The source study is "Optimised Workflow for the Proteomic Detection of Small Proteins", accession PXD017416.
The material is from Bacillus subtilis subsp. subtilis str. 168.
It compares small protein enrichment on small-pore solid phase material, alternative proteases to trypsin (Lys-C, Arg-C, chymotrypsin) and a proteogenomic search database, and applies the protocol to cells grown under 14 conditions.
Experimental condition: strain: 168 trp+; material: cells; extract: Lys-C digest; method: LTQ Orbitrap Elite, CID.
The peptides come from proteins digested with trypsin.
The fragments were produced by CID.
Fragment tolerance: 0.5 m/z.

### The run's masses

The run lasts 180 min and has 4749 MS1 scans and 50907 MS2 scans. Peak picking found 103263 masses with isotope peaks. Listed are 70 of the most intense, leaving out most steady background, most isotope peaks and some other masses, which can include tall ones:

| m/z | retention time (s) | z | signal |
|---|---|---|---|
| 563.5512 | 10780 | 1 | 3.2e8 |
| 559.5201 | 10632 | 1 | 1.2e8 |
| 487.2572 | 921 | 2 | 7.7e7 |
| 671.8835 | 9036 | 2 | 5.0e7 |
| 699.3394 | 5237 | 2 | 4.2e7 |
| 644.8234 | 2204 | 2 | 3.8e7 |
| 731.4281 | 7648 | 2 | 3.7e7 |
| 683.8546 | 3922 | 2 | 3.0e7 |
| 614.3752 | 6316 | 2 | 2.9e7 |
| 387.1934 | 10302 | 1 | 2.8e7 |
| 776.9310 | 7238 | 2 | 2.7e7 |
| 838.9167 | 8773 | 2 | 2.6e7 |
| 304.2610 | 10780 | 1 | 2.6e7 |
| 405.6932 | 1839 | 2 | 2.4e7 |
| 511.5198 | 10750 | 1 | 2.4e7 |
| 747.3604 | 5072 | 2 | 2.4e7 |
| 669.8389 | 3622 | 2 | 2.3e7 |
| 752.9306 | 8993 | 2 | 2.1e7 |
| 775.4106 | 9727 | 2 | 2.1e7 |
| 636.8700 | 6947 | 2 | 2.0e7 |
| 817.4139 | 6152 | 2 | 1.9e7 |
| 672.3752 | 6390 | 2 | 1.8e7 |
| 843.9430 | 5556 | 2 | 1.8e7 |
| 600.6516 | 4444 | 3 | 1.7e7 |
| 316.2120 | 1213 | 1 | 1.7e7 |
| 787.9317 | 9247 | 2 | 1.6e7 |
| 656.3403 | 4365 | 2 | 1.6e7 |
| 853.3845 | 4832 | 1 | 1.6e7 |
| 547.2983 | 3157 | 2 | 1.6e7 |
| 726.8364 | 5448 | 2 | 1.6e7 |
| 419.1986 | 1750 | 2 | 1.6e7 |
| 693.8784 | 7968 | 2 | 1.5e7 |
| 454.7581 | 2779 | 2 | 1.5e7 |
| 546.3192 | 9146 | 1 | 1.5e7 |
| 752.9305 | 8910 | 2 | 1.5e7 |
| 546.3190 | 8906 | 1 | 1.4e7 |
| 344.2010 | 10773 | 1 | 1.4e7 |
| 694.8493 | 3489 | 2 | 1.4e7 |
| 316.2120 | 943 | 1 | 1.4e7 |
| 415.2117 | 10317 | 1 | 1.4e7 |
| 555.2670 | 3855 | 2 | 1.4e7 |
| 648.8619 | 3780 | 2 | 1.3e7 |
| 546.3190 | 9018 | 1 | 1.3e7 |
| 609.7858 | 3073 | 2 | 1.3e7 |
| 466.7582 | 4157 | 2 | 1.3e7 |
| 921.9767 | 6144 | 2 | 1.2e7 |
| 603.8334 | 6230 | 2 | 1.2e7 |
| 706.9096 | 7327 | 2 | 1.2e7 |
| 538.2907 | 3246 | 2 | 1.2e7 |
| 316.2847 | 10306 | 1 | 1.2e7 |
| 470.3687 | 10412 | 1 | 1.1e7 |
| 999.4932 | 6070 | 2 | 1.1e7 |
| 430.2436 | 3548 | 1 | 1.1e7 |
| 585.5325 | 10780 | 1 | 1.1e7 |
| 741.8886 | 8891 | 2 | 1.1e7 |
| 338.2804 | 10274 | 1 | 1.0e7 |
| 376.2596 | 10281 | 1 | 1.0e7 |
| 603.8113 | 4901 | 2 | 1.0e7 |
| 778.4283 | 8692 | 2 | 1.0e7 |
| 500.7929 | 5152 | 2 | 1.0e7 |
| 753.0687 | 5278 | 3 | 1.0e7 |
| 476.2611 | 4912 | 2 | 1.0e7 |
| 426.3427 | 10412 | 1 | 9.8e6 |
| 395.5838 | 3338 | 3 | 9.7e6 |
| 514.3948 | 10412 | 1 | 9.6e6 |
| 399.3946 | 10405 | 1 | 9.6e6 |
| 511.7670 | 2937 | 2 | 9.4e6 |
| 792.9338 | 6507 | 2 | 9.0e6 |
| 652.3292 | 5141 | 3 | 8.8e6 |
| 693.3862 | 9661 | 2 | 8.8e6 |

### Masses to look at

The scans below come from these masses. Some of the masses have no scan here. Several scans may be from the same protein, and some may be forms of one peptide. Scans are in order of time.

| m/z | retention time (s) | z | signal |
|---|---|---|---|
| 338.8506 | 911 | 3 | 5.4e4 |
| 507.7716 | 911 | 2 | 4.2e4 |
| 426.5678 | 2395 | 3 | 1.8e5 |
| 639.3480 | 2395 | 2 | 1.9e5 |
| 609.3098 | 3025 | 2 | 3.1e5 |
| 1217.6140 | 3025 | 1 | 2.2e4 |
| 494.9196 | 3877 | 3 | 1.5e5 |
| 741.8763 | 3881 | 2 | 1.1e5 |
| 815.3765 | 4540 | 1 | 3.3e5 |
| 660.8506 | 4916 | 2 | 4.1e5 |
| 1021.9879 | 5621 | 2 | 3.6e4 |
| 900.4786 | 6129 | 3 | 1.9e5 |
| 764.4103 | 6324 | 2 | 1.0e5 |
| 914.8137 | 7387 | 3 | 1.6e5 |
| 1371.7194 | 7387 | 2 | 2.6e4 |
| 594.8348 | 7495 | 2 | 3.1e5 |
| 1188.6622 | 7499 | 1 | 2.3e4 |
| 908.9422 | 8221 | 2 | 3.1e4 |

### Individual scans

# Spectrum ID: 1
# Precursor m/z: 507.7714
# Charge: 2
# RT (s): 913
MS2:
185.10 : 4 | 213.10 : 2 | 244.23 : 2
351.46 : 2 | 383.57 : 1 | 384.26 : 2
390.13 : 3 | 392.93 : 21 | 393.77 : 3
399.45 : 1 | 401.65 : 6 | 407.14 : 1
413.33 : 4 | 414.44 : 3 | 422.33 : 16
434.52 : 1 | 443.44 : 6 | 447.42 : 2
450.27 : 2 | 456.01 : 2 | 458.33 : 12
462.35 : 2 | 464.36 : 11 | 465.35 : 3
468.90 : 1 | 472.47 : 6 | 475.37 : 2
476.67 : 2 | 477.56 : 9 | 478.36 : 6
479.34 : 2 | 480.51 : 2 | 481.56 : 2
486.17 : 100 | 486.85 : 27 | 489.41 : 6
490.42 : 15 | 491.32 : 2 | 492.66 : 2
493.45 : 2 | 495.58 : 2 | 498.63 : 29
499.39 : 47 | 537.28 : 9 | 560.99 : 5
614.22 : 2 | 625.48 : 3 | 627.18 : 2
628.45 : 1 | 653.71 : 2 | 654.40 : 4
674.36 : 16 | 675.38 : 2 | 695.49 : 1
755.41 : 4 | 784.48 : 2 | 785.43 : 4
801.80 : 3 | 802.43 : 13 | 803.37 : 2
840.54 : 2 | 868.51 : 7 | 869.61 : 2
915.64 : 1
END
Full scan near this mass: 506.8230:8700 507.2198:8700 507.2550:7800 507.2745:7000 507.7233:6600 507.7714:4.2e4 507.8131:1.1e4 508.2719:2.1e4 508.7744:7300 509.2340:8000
Ranked matches:
#1 VLQHFNEK, probability 99%
From: Uncharacterized HTH-type transcriptional regulator YpoP (ypoP, P54182)
Explained peaks:
213.10,b2
390.13,y3
392.93,y6-H2O 2+
458.33,y7 2+
478.36,b4
479.34,b4 M+1
498.63,p-H2O 2+
537.28,y4
625.48,b5
674.36,y5
675.38,y5 M+1
784.48,y6-H2O
785.43,y6-NH3
802.43,y6
803.37,y6 M+1
868.51,b7
869.61,b7 M+1

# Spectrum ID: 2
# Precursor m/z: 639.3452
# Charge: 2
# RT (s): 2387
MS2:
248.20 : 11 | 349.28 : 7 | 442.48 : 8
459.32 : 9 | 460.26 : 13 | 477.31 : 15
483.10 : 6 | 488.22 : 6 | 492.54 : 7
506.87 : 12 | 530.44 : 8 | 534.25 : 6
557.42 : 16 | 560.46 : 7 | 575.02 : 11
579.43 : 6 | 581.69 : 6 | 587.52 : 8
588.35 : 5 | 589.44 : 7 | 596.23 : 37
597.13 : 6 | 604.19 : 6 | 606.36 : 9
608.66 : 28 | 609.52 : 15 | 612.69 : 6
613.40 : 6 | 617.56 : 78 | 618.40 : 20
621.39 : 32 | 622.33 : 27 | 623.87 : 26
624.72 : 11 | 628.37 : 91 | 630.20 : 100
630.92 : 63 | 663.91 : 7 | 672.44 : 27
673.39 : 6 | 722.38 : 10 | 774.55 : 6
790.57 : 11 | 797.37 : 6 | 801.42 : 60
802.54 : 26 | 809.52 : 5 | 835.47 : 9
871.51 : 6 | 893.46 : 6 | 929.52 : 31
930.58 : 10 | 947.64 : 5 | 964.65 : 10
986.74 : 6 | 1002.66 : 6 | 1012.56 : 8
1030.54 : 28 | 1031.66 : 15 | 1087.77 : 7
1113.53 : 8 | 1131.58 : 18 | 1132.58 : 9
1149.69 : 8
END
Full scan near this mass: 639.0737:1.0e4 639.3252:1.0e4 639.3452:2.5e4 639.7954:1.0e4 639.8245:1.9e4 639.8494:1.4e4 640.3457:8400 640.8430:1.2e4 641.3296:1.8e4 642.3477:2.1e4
Ranked matches:
#1 SMLRAIEQTTK, probability 99%
From: DEAD-box ATP-dependent RNA helicase CshA (cshA, P96614)
Explained peaks:
248.20,y2
349.28,y3
459.32,y4-H2O
460.26,a4 or y4-NH3
477.31,y4
488.22,b4
530.44,y9 2+
596.23,y10 2+
606.36,y5
630.20,p-H2O 2+
672.44,b6
673.39,b6 M+1
790.57,y7
801.42,b7
802.54,b7 M+1
929.52,b8
930.58,b8 M+1
1002.66,a9
1012.56,b9-H2O
1030.54,b9
1031.66,b9 M+1
1113.53,b10-H2O
1131.58,b10
1132.58,b10 M+1

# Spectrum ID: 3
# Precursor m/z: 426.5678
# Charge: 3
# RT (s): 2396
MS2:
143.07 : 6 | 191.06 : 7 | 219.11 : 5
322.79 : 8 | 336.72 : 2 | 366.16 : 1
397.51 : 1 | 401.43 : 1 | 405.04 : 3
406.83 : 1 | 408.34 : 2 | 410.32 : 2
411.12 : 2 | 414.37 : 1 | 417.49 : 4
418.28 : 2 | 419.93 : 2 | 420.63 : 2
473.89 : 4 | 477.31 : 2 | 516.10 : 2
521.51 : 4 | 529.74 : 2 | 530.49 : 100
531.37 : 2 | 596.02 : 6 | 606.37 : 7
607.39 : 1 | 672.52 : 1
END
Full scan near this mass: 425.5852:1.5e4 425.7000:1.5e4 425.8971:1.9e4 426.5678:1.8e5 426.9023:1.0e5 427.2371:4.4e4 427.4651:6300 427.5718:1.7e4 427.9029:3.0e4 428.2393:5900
Same neutral mass as scan 2, in a different charge state and at about the same time. Recurring here: scan 2's y4, y5, y9 2+ and y10 2+.
Ranked matches:
#1 SMLRAIEQTTK, probability 99%
From: DEAD-box ATP-dependent RNA helicase CshA (cshA, P96614)
Explained peaks:
191.06,a2
219.11,b2
473.89,y8 2+
477.31,y4
516.10,b9 2+
521.51,y9-H2O 2+
530.49,y9 2+
596.02,y10 2+
606.37,y5
607.39,y5 M+1

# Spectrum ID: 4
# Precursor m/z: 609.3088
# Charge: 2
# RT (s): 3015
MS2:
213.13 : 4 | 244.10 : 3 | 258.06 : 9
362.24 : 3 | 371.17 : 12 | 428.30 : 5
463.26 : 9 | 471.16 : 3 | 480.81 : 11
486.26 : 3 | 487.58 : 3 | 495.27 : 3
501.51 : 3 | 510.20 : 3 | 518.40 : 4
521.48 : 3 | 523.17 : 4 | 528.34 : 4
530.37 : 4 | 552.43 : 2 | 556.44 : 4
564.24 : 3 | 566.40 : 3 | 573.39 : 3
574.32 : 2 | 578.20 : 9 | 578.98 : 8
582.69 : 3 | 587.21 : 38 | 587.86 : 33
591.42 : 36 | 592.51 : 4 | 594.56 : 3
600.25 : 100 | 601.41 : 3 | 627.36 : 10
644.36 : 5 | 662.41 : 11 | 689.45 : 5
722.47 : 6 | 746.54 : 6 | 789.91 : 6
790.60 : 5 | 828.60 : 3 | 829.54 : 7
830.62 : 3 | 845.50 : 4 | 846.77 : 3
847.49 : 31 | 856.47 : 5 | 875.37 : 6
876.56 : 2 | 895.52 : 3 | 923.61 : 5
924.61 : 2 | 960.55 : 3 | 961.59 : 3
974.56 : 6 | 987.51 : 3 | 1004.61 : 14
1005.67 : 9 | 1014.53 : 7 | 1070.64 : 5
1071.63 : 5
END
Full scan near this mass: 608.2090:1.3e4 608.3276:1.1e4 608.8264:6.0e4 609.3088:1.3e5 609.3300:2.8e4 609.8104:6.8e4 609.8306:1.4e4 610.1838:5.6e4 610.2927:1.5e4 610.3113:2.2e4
Ranked matches:
#1 (carb)-DVIGQAQTGTGK, probability 90%
From: DEAD-box ATP-dependent RNA helicase CshA (cshA, P96614)
Explained peaks:
258.06,b2
362.24,y4
371.17,b3
428.30,b4
463.26,y5
480.81,y10 2+
528.34,a5
530.37,y11 2+
556.44,b5
573.39,y6-H2O
591.42,y6
592.51,y6 M+1
600.25,p-H2O 2+
627.36,b6
644.36,y7-H2O
662.41,y7
829.54,y9-H2O
830.62,y9-H2O M+1
847.49,y9
856.47,b8
895.52,b9-H2O
960.55,y10
1014.53,b10

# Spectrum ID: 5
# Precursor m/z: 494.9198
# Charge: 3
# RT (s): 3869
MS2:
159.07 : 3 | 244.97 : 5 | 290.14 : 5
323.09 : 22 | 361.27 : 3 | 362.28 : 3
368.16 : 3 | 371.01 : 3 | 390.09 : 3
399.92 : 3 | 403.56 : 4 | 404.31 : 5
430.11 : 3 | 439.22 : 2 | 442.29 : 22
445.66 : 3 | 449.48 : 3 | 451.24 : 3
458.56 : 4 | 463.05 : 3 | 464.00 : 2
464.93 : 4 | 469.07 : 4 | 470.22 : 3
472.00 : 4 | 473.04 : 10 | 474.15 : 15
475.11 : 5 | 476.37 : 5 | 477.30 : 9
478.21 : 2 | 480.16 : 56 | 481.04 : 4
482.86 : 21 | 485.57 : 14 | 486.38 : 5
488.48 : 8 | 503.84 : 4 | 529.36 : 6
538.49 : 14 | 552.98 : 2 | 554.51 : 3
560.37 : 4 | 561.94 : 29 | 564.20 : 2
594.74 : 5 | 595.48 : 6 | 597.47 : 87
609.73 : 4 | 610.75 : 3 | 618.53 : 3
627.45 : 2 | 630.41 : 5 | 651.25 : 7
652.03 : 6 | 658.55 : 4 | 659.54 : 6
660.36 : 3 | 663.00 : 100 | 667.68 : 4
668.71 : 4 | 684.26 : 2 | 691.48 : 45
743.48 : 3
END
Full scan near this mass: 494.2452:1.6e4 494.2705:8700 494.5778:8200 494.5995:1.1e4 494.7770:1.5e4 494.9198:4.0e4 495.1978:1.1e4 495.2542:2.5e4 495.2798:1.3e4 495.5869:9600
Ranked matches:
#1 TGMAMTFITPREK, probability 99%
From: DEAD-box ATP-dependent RNA helicase CshA (cshA, P96614)
Explained peaks:
159.07,b2
290.14,b3
361.27,b4
442.29,y11 3+
474.15,b5-H2O
475.11,b5-H2O M+1
529.36,y4
561.94,y9 2+
597.47,y10 2+
630.41,y5
663.00,y11 2+
691.48,y12 2+
743.48,y6

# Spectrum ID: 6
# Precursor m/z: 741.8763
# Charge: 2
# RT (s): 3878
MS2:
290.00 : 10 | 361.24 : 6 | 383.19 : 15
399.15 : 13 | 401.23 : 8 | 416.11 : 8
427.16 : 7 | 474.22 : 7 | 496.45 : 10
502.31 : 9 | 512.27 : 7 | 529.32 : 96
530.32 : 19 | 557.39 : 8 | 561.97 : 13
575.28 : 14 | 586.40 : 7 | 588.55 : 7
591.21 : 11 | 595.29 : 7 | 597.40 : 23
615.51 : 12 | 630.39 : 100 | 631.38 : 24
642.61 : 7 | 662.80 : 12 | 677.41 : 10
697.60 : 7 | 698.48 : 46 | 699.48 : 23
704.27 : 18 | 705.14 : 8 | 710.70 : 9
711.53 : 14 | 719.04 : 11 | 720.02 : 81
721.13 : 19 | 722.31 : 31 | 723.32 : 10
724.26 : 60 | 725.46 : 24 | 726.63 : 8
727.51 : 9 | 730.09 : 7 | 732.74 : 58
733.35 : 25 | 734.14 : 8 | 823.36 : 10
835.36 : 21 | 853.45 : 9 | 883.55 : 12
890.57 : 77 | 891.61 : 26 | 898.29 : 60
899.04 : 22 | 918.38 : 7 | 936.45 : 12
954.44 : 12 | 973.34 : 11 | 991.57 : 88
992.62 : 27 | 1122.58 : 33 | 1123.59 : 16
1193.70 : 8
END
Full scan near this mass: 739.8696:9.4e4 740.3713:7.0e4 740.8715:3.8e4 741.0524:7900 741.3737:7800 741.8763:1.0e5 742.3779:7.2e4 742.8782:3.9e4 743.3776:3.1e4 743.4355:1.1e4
Same neutral mass as scan 5, at another charge and at about the same time. Recurring here: that scan's b3, b4, y4, y5, y9 2+, y10 2+ and y11 2+.
Ranked matches:
#1 TGMAMTFITPREK, probability 99%
From: DEAD-box ATP-dependent RNA helicase CshA (cshA, P96614)
Explained peaks:
290.00,b3
361.24,b4
474.22,b5-H2O
496.45,y8 2+
512.27,y4-NH3
529.32,y4
530.32,y4 M+1
561.97,y9 2+
575.28,b6-H2O
588.55,y10-H2O 2+
597.40,y10 2+
630.39,y5
631.38,y5 M+1
662.80,y11 2+
722.31,b7-H2O
723.32,b7-H2O M+1
732.74,p-H2O 2+
835.36,b8-H2O
853.45,b8
890.57,y7
891.61,y7 M+1
936.45,b9-H2O
954.44,b9
991.57,y8
992.62,y8 M+1
1122.58,y9
1123.59,y9 M+1
1193.70,y10

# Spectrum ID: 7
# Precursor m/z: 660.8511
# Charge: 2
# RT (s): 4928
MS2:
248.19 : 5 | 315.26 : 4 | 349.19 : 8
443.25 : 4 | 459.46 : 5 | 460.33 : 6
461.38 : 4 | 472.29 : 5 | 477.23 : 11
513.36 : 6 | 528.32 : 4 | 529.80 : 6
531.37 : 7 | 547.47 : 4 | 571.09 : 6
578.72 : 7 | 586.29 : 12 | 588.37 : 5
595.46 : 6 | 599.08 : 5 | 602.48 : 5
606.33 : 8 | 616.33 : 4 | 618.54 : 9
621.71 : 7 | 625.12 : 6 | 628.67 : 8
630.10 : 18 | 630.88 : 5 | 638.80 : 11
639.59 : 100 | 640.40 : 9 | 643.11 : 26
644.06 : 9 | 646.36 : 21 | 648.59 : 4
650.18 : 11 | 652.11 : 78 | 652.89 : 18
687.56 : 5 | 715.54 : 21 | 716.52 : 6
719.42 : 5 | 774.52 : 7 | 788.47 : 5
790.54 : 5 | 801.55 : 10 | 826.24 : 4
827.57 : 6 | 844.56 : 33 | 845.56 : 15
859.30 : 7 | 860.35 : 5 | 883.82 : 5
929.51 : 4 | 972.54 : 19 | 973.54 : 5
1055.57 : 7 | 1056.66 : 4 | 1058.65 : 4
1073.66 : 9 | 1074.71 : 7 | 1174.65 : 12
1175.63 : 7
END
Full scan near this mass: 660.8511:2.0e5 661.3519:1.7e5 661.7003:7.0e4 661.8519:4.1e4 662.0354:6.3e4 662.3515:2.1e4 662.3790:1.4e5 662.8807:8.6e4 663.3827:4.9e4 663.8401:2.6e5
Against scan 2, the neutral mass is about 43.01 Da heavier. Recurring here: that scan's y2, y3, y4, y5 and y7. Shifted by that mass: scan 2's b4 to 531.37, b6 to 715.54, b7 to 844.56, b8 to 972.54, b9 to 1073.66.
Ranked matches:
#1 (carb)-SMLRAIEQTTK, probability 90%
From: DEAD-box ATP-dependent RNA helicase CshA (cshA, P96614)
Explained peaks:
248.19,y2
349.19,y3
459.46,y4-H2O
460.33,y4-NH3
477.23,y4
513.36,b4-H2O
531.37,b4
588.37,y5-H2O
602.48,b5
606.33,y5
652.11,p-H2O 2+
715.54,b6
716.52,b6 M+1
719.42,y6
790.54,y7
827.57,b7-NH3
844.56,b7
845.56,b7 M+1
929.51,y8-NH3
972.54,b8
973.54,b8 M+1
1055.57,b9-H2O
1073.66,b9
1074.71,b9 M+1
1174.65,b10
1175.63,b10 M+1

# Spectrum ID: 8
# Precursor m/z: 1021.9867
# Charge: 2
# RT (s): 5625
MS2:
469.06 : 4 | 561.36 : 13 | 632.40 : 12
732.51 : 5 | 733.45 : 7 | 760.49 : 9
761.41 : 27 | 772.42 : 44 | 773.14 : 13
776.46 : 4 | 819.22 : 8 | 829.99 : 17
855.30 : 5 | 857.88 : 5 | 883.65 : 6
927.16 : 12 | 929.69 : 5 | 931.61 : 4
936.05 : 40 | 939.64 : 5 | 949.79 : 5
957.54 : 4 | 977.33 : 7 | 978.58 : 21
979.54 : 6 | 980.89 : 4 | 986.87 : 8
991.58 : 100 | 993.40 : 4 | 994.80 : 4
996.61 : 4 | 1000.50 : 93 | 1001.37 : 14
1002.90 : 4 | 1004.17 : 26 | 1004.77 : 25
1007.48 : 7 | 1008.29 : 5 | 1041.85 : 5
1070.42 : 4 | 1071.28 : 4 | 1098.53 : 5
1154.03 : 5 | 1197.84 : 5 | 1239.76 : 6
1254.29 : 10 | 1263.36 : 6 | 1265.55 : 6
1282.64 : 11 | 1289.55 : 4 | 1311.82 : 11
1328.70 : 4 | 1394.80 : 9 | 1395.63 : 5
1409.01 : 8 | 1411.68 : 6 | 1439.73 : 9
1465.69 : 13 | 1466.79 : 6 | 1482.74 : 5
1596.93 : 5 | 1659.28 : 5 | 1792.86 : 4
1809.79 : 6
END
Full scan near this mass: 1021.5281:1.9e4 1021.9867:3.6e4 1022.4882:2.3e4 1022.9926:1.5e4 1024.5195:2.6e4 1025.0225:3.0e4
Ranked matches:
#1 (carb)-EPDDTPVRLTDEAPMVSK, probability 40%
#2 other, probability 60%
From: DEAD-box ATP-dependent RNA helicase CshA (cshA, P96614), if the peptide is right
Explained peaks:
561.36,y5
632.40,y6
761.41,y7
772.42,y14 2+
829.99,y15 2+
927.16,y17-H2O 2+
936.05,y17 2+
1265.55,b11-NH3
1282.64,b11
1328.70,y12-NH3
1411.68,b12
1465.69,b13-NH3
1466.79,b13-NH3 M+1
1482.74,b13
1792.86,b16-NH3
1809.79,b16

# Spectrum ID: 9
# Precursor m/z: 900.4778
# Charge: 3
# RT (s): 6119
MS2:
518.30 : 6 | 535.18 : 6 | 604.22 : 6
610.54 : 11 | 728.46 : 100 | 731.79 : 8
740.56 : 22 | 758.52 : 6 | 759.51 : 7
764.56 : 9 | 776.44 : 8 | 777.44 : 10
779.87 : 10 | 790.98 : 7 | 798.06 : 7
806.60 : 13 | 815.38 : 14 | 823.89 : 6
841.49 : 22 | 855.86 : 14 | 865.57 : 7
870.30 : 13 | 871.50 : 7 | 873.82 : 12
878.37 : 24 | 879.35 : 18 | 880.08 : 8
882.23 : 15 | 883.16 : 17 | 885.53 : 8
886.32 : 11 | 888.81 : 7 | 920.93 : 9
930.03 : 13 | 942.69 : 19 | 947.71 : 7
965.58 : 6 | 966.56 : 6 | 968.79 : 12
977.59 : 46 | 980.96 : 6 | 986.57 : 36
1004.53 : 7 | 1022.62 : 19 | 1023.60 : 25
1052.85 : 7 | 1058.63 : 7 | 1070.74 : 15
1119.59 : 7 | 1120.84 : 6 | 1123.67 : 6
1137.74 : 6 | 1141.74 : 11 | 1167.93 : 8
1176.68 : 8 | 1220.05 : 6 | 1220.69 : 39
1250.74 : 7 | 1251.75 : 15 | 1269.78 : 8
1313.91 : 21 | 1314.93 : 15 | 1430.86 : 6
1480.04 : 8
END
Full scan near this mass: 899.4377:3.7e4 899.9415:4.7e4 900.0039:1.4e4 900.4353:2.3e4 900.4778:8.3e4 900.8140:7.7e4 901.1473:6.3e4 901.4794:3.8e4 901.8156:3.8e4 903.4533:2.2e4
Ranked matches:
#1 AINRMGFEEATPIQAQTIPLGLSNK, probability 99%
From: DEAD-box ATP-dependent RNA helicase CshA (cshA, P96614)
Explained peaks:
518.30,y5
728.46,y7
740.56,y14 2+
779.87,b14 2+
790.98,y15 2+
806.60,b15-H2O 2+
815.38,b15 2+
841.49,y8
882.23,y17-H2O 2+
930.03,b17 2+
942.69,y9
977.59,b18-H2O 2+
986.57,b18 2+
1070.74,y10
1119.59,b10
1141.74,y11
1167.93,b22-H2O 2+
1176.68,b22 2+
1220.69,b11
1251.75,y12-H2O
1269.78,y12
1430.86,b13
1480.04,y14

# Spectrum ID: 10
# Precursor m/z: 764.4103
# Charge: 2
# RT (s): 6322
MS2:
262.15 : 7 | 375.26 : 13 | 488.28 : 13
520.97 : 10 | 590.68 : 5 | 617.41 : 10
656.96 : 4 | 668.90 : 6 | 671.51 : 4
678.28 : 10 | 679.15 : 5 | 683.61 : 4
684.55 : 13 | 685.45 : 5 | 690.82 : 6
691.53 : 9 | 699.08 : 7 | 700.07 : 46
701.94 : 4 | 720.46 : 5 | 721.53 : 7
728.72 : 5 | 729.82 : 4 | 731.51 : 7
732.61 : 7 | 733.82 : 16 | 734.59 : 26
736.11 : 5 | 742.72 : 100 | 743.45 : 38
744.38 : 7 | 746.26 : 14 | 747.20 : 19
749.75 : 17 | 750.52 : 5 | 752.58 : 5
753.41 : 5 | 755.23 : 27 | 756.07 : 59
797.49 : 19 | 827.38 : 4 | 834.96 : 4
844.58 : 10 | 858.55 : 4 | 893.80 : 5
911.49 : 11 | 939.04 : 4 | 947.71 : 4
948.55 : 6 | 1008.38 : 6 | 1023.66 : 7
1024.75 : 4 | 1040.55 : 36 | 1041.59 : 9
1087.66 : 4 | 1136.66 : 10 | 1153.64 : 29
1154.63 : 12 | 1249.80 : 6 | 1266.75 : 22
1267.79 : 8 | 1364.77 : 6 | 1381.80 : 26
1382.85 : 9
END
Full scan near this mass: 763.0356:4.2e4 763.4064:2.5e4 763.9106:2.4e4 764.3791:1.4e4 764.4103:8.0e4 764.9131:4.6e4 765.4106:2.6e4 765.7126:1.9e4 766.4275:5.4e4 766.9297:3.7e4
Ranked matches:
#1 (carb)-QIRNEINEILDK, probability 80%
#2 other, probability 20%
From: Uncharacterized HTH-type transcriptional regulator YpoP (ypoP, P54182), if the peptide is right
Explained peaks:
262.15,y2
375.26,y3
488.28,y4
520.97,b8 2+
617.41,y5
684.55,b5
685.45,b5 M+1
691.53,b11 2+
731.51,y6
755.23,p-H2O 2+
797.49,b6
844.58,y7
911.49,b7
1023.66,b8-NH3
1024.75,b8-NH3 M+1
1040.55,b8
1041.59,b8 M+1
1087.66,y9
1136.66,b9-NH3
1153.64,b9
1154.63,b9 M+1
1249.80,b10-NH3
1266.75,b10
1267.79,b10 M+1
1364.77,b11-NH3
1381.80,b11
1382.85,b11 M+1

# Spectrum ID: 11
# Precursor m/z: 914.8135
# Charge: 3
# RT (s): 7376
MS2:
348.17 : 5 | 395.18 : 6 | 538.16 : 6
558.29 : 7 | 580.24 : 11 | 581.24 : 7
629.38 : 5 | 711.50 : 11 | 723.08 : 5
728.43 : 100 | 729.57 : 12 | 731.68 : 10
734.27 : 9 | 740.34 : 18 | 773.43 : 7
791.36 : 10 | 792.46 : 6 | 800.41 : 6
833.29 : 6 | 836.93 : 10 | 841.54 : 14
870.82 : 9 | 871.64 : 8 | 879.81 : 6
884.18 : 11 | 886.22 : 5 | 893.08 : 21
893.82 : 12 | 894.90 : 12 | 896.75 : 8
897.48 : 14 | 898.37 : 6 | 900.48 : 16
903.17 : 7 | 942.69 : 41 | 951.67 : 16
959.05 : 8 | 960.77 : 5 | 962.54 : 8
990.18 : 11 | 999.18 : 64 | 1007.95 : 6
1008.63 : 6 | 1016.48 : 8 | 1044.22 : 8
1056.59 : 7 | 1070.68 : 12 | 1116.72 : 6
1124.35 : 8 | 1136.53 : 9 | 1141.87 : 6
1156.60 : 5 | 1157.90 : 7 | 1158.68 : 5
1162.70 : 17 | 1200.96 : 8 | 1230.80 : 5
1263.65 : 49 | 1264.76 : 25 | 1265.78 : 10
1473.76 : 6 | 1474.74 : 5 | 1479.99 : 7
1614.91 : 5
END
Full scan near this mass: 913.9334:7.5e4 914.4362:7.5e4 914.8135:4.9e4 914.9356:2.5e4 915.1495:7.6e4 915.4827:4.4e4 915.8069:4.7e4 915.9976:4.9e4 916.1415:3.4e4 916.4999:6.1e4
Compared with scan 9, this peptide measures about 43.01 Da heavier. Shared peaks include scan 9's y7, y8, y9, y10, y14, y14 2+ and y15 2+. Shifted by that mass, divided by the ion's charge: that scan's b10 to 1162.70, b11 to 1263.65, b13 to 1473.76, b15 2+ to 836.93, b17 2+ to 951.67.
Ranked matches:
#1 (carb)-AINRMGFEEATPIQAQTIPLGLSNK, probability 75%
#2 other, probability 25%
From: DEAD-box ATP-dependent RNA helicase CshA (cshA, P96614), if the peptide is right
Explained peaks:
348.17,y3
629.38,b5
711.50,y7-NH3
728.43,y7
729.57,y7 M+1
731.68,y14-H2O 2+
740.34,y14 2+
791.36,y15 2+
836.93,b15 2+
841.54,y8
942.69,y9
951.67,b17 2+
962.54,b8
999.18,b18-H2O 2+
1007.95,b18 2+
1056.59,b19 2+
1070.68,y10
1162.70,b10
1200.96,y22 2+
1263.65,b11
1264.76,b11 M+1
1473.76,b13
1474.74,b13 M+1
1479.99,y14

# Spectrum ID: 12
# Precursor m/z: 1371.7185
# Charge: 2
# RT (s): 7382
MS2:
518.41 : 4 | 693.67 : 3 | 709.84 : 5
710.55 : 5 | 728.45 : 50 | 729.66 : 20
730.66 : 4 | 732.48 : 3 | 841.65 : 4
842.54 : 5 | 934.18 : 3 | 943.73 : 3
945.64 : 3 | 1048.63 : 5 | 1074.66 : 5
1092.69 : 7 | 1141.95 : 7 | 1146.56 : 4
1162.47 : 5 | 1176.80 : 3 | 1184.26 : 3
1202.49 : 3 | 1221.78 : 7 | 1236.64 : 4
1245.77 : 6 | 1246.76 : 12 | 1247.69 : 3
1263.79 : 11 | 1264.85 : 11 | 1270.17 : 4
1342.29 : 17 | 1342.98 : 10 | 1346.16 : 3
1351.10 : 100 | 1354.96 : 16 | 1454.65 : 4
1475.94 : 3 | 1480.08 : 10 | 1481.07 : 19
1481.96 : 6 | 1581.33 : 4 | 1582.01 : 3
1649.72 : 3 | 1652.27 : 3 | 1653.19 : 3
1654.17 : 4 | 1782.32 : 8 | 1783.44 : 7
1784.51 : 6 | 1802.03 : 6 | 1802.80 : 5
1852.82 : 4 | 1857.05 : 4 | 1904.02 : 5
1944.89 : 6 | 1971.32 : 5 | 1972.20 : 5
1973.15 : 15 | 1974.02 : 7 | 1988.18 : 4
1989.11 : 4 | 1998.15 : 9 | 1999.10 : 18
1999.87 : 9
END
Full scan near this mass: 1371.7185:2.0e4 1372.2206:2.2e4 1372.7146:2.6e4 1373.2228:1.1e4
Ranked matches:
#1 (carb)-AINRMGFEEATPIQAQTIPLGLSNK, probability 35%
#2 other, probability 65%
From: DEAD-box ATP-dependent RNA helicase CshA (cshA, P96614), if the peptide is right
Explained peaks:
518.41,y5
710.55,y7-H2O
728.45,y7
841.65,y8
945.64,b8-NH3
1074.66,b9-NH3
1141.95,y11
1245.77,b11-H2O
1246.76,b11-NH3
1247.69,b11-NH3 M+1
1263.79,b11
1264.85,b11 M+1
1342.98,b12-H2O
1480.08,y14
1652.27,y16
1653.19,y16 M+1
1998.15,b18-NH3

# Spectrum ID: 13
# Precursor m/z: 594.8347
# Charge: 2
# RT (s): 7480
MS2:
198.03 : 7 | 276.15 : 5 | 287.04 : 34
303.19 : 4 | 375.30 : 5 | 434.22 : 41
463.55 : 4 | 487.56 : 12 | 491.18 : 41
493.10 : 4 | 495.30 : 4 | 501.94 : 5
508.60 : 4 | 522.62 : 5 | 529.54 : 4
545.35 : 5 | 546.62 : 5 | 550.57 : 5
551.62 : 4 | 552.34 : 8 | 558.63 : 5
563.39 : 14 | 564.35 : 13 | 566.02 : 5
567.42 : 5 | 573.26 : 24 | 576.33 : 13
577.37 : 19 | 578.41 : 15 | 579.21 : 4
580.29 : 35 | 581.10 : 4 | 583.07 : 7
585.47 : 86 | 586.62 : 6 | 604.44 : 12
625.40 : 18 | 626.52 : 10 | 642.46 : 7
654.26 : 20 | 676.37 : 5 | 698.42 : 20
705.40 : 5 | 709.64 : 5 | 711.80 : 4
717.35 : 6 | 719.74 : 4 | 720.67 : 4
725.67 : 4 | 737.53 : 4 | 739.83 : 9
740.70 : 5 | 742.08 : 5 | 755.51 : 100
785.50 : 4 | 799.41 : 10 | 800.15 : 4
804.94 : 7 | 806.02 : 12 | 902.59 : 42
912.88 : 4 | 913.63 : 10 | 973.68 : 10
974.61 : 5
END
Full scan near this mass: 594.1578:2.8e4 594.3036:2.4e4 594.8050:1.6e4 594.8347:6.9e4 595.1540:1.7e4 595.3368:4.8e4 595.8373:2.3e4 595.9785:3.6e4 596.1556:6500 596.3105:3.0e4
Ranked matches:
#1 (carb)-TAAFGIPLVEK, probability 90%
From: DEAD-box ATP-dependent RNA helicase CshA (cshA, P96614)
Explained peaks:
198.03,b2-H2O
276.15,y2
287.04,b3
375.30,y3
434.22,b4
487.56,y9 2+
491.18,b5
567.42,y5-H2O
576.33,a6
585.47,y5
586.62,y5 M+1
604.44,b6
698.42,y6
737.53,y7-H2O
755.51,y7
902.59,y8
913.63,b9
973.68,y9
974.61,y9 M+1

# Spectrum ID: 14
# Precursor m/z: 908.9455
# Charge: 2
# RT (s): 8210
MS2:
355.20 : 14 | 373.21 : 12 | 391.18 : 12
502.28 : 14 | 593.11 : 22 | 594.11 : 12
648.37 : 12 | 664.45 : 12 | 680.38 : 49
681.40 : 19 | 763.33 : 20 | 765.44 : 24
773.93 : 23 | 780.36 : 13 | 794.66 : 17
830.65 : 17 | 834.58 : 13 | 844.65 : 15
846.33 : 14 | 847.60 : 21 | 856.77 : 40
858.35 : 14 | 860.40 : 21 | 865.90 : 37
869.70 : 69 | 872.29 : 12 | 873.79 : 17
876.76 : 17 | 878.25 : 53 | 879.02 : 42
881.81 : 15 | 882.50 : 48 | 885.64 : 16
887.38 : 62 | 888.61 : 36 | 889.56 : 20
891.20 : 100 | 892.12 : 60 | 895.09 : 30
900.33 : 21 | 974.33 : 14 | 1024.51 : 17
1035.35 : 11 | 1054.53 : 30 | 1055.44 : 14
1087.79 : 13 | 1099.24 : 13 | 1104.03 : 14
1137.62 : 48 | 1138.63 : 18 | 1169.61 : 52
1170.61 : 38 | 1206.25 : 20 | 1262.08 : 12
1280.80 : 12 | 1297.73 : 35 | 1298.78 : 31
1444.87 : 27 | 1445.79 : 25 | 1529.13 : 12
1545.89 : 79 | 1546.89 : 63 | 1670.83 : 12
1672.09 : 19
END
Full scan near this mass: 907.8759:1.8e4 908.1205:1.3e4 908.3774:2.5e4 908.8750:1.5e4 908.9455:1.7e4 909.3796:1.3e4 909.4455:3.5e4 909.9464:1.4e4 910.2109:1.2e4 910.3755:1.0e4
Ranked matches:
#1 (cam)-TITFQDFNLSSDLMK, probability 65%
#2 other, probability 35%
From: DEAD-box ATP-dependent RNA helicase CshA (cshA, P96614), if the peptide is right
Explained peaks:
355.20,b3-H2O
373.21,b3
391.18,y3
502.28,b4-H2O
593.11,y5
648.37,b5
680.38,y6
681.40,y6 M+1
763.33,b6
900.33,p-H2O 2+
1024.51,b8
1054.53,y9
1055.44,y9 M+1
1137.62,b9
1138.63,b9 M+1
1169.61,y10
1170.61,y10 M+1
1297.73,y11
1298.78,y11 M+1
1444.87,y12
1445.79,y12 M+1
1545.89,y13
1546.89,y13 M+1
1670.83,b14

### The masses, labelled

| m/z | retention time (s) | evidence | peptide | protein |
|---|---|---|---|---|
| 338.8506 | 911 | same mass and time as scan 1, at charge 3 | VLQHFNEK | ypoP |
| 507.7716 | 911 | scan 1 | VLQHFNEK | ypoP |
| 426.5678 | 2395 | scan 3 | SMLRAIEQTTK | cshA |
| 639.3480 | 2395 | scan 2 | SMLRAIEQTTK | cshA |
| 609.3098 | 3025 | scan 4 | (carb)-DVIGQAQTGTGK | cshA |
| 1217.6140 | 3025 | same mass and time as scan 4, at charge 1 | (carb)-DVIGQAQTGTGK | cshA |
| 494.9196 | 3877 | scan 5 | TGMAMTFITPREK | cshA |
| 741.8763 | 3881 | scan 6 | TGMAMTFITPREK | cshA |
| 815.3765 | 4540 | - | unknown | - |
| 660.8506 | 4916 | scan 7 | (carb)-SMLRAIEQTTK | cshA |
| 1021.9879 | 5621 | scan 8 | (carb)-EPDDTPVRLTDEAPMVSK (only a guess) | cshA, if the peptide is right |
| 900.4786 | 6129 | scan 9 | AINRMGFEEATPIQAQTIPLGLSNK | cshA |
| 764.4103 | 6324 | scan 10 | (carb)-QIRNEINEILDK (uncertain) | ypoP, if the peptide is right |
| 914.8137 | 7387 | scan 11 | (carb)-AINRMGFEEATPIQAQTIPLGLSNK (uncertain) | cshA, if the peptide is right |
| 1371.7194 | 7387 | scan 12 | (carb)-AINRMGFEEATPIQAQTIPLGLSNK (only a guess) | cshA, if the peptide is right |
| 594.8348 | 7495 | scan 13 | (carb)-TAAFGIPLVEK | cshA |
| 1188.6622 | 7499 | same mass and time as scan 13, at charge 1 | (carb)-TAAFGIPLVEK | cshA |
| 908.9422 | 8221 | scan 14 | (cam)-TITFQDFNLSSDLMK (uncertain) | cshA, if the peptide is right |

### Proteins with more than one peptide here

- Scans 2, 3, 4, 5, 6, 7, 9 and 13: 5 peptides of DEAD-box ATP-dependent RNA helicase CshA (cshA, P96614). These scans cover residues 17-64 and 338-361 of its 494 residues. Scans 8, 11, 12 and 14 may belong here too.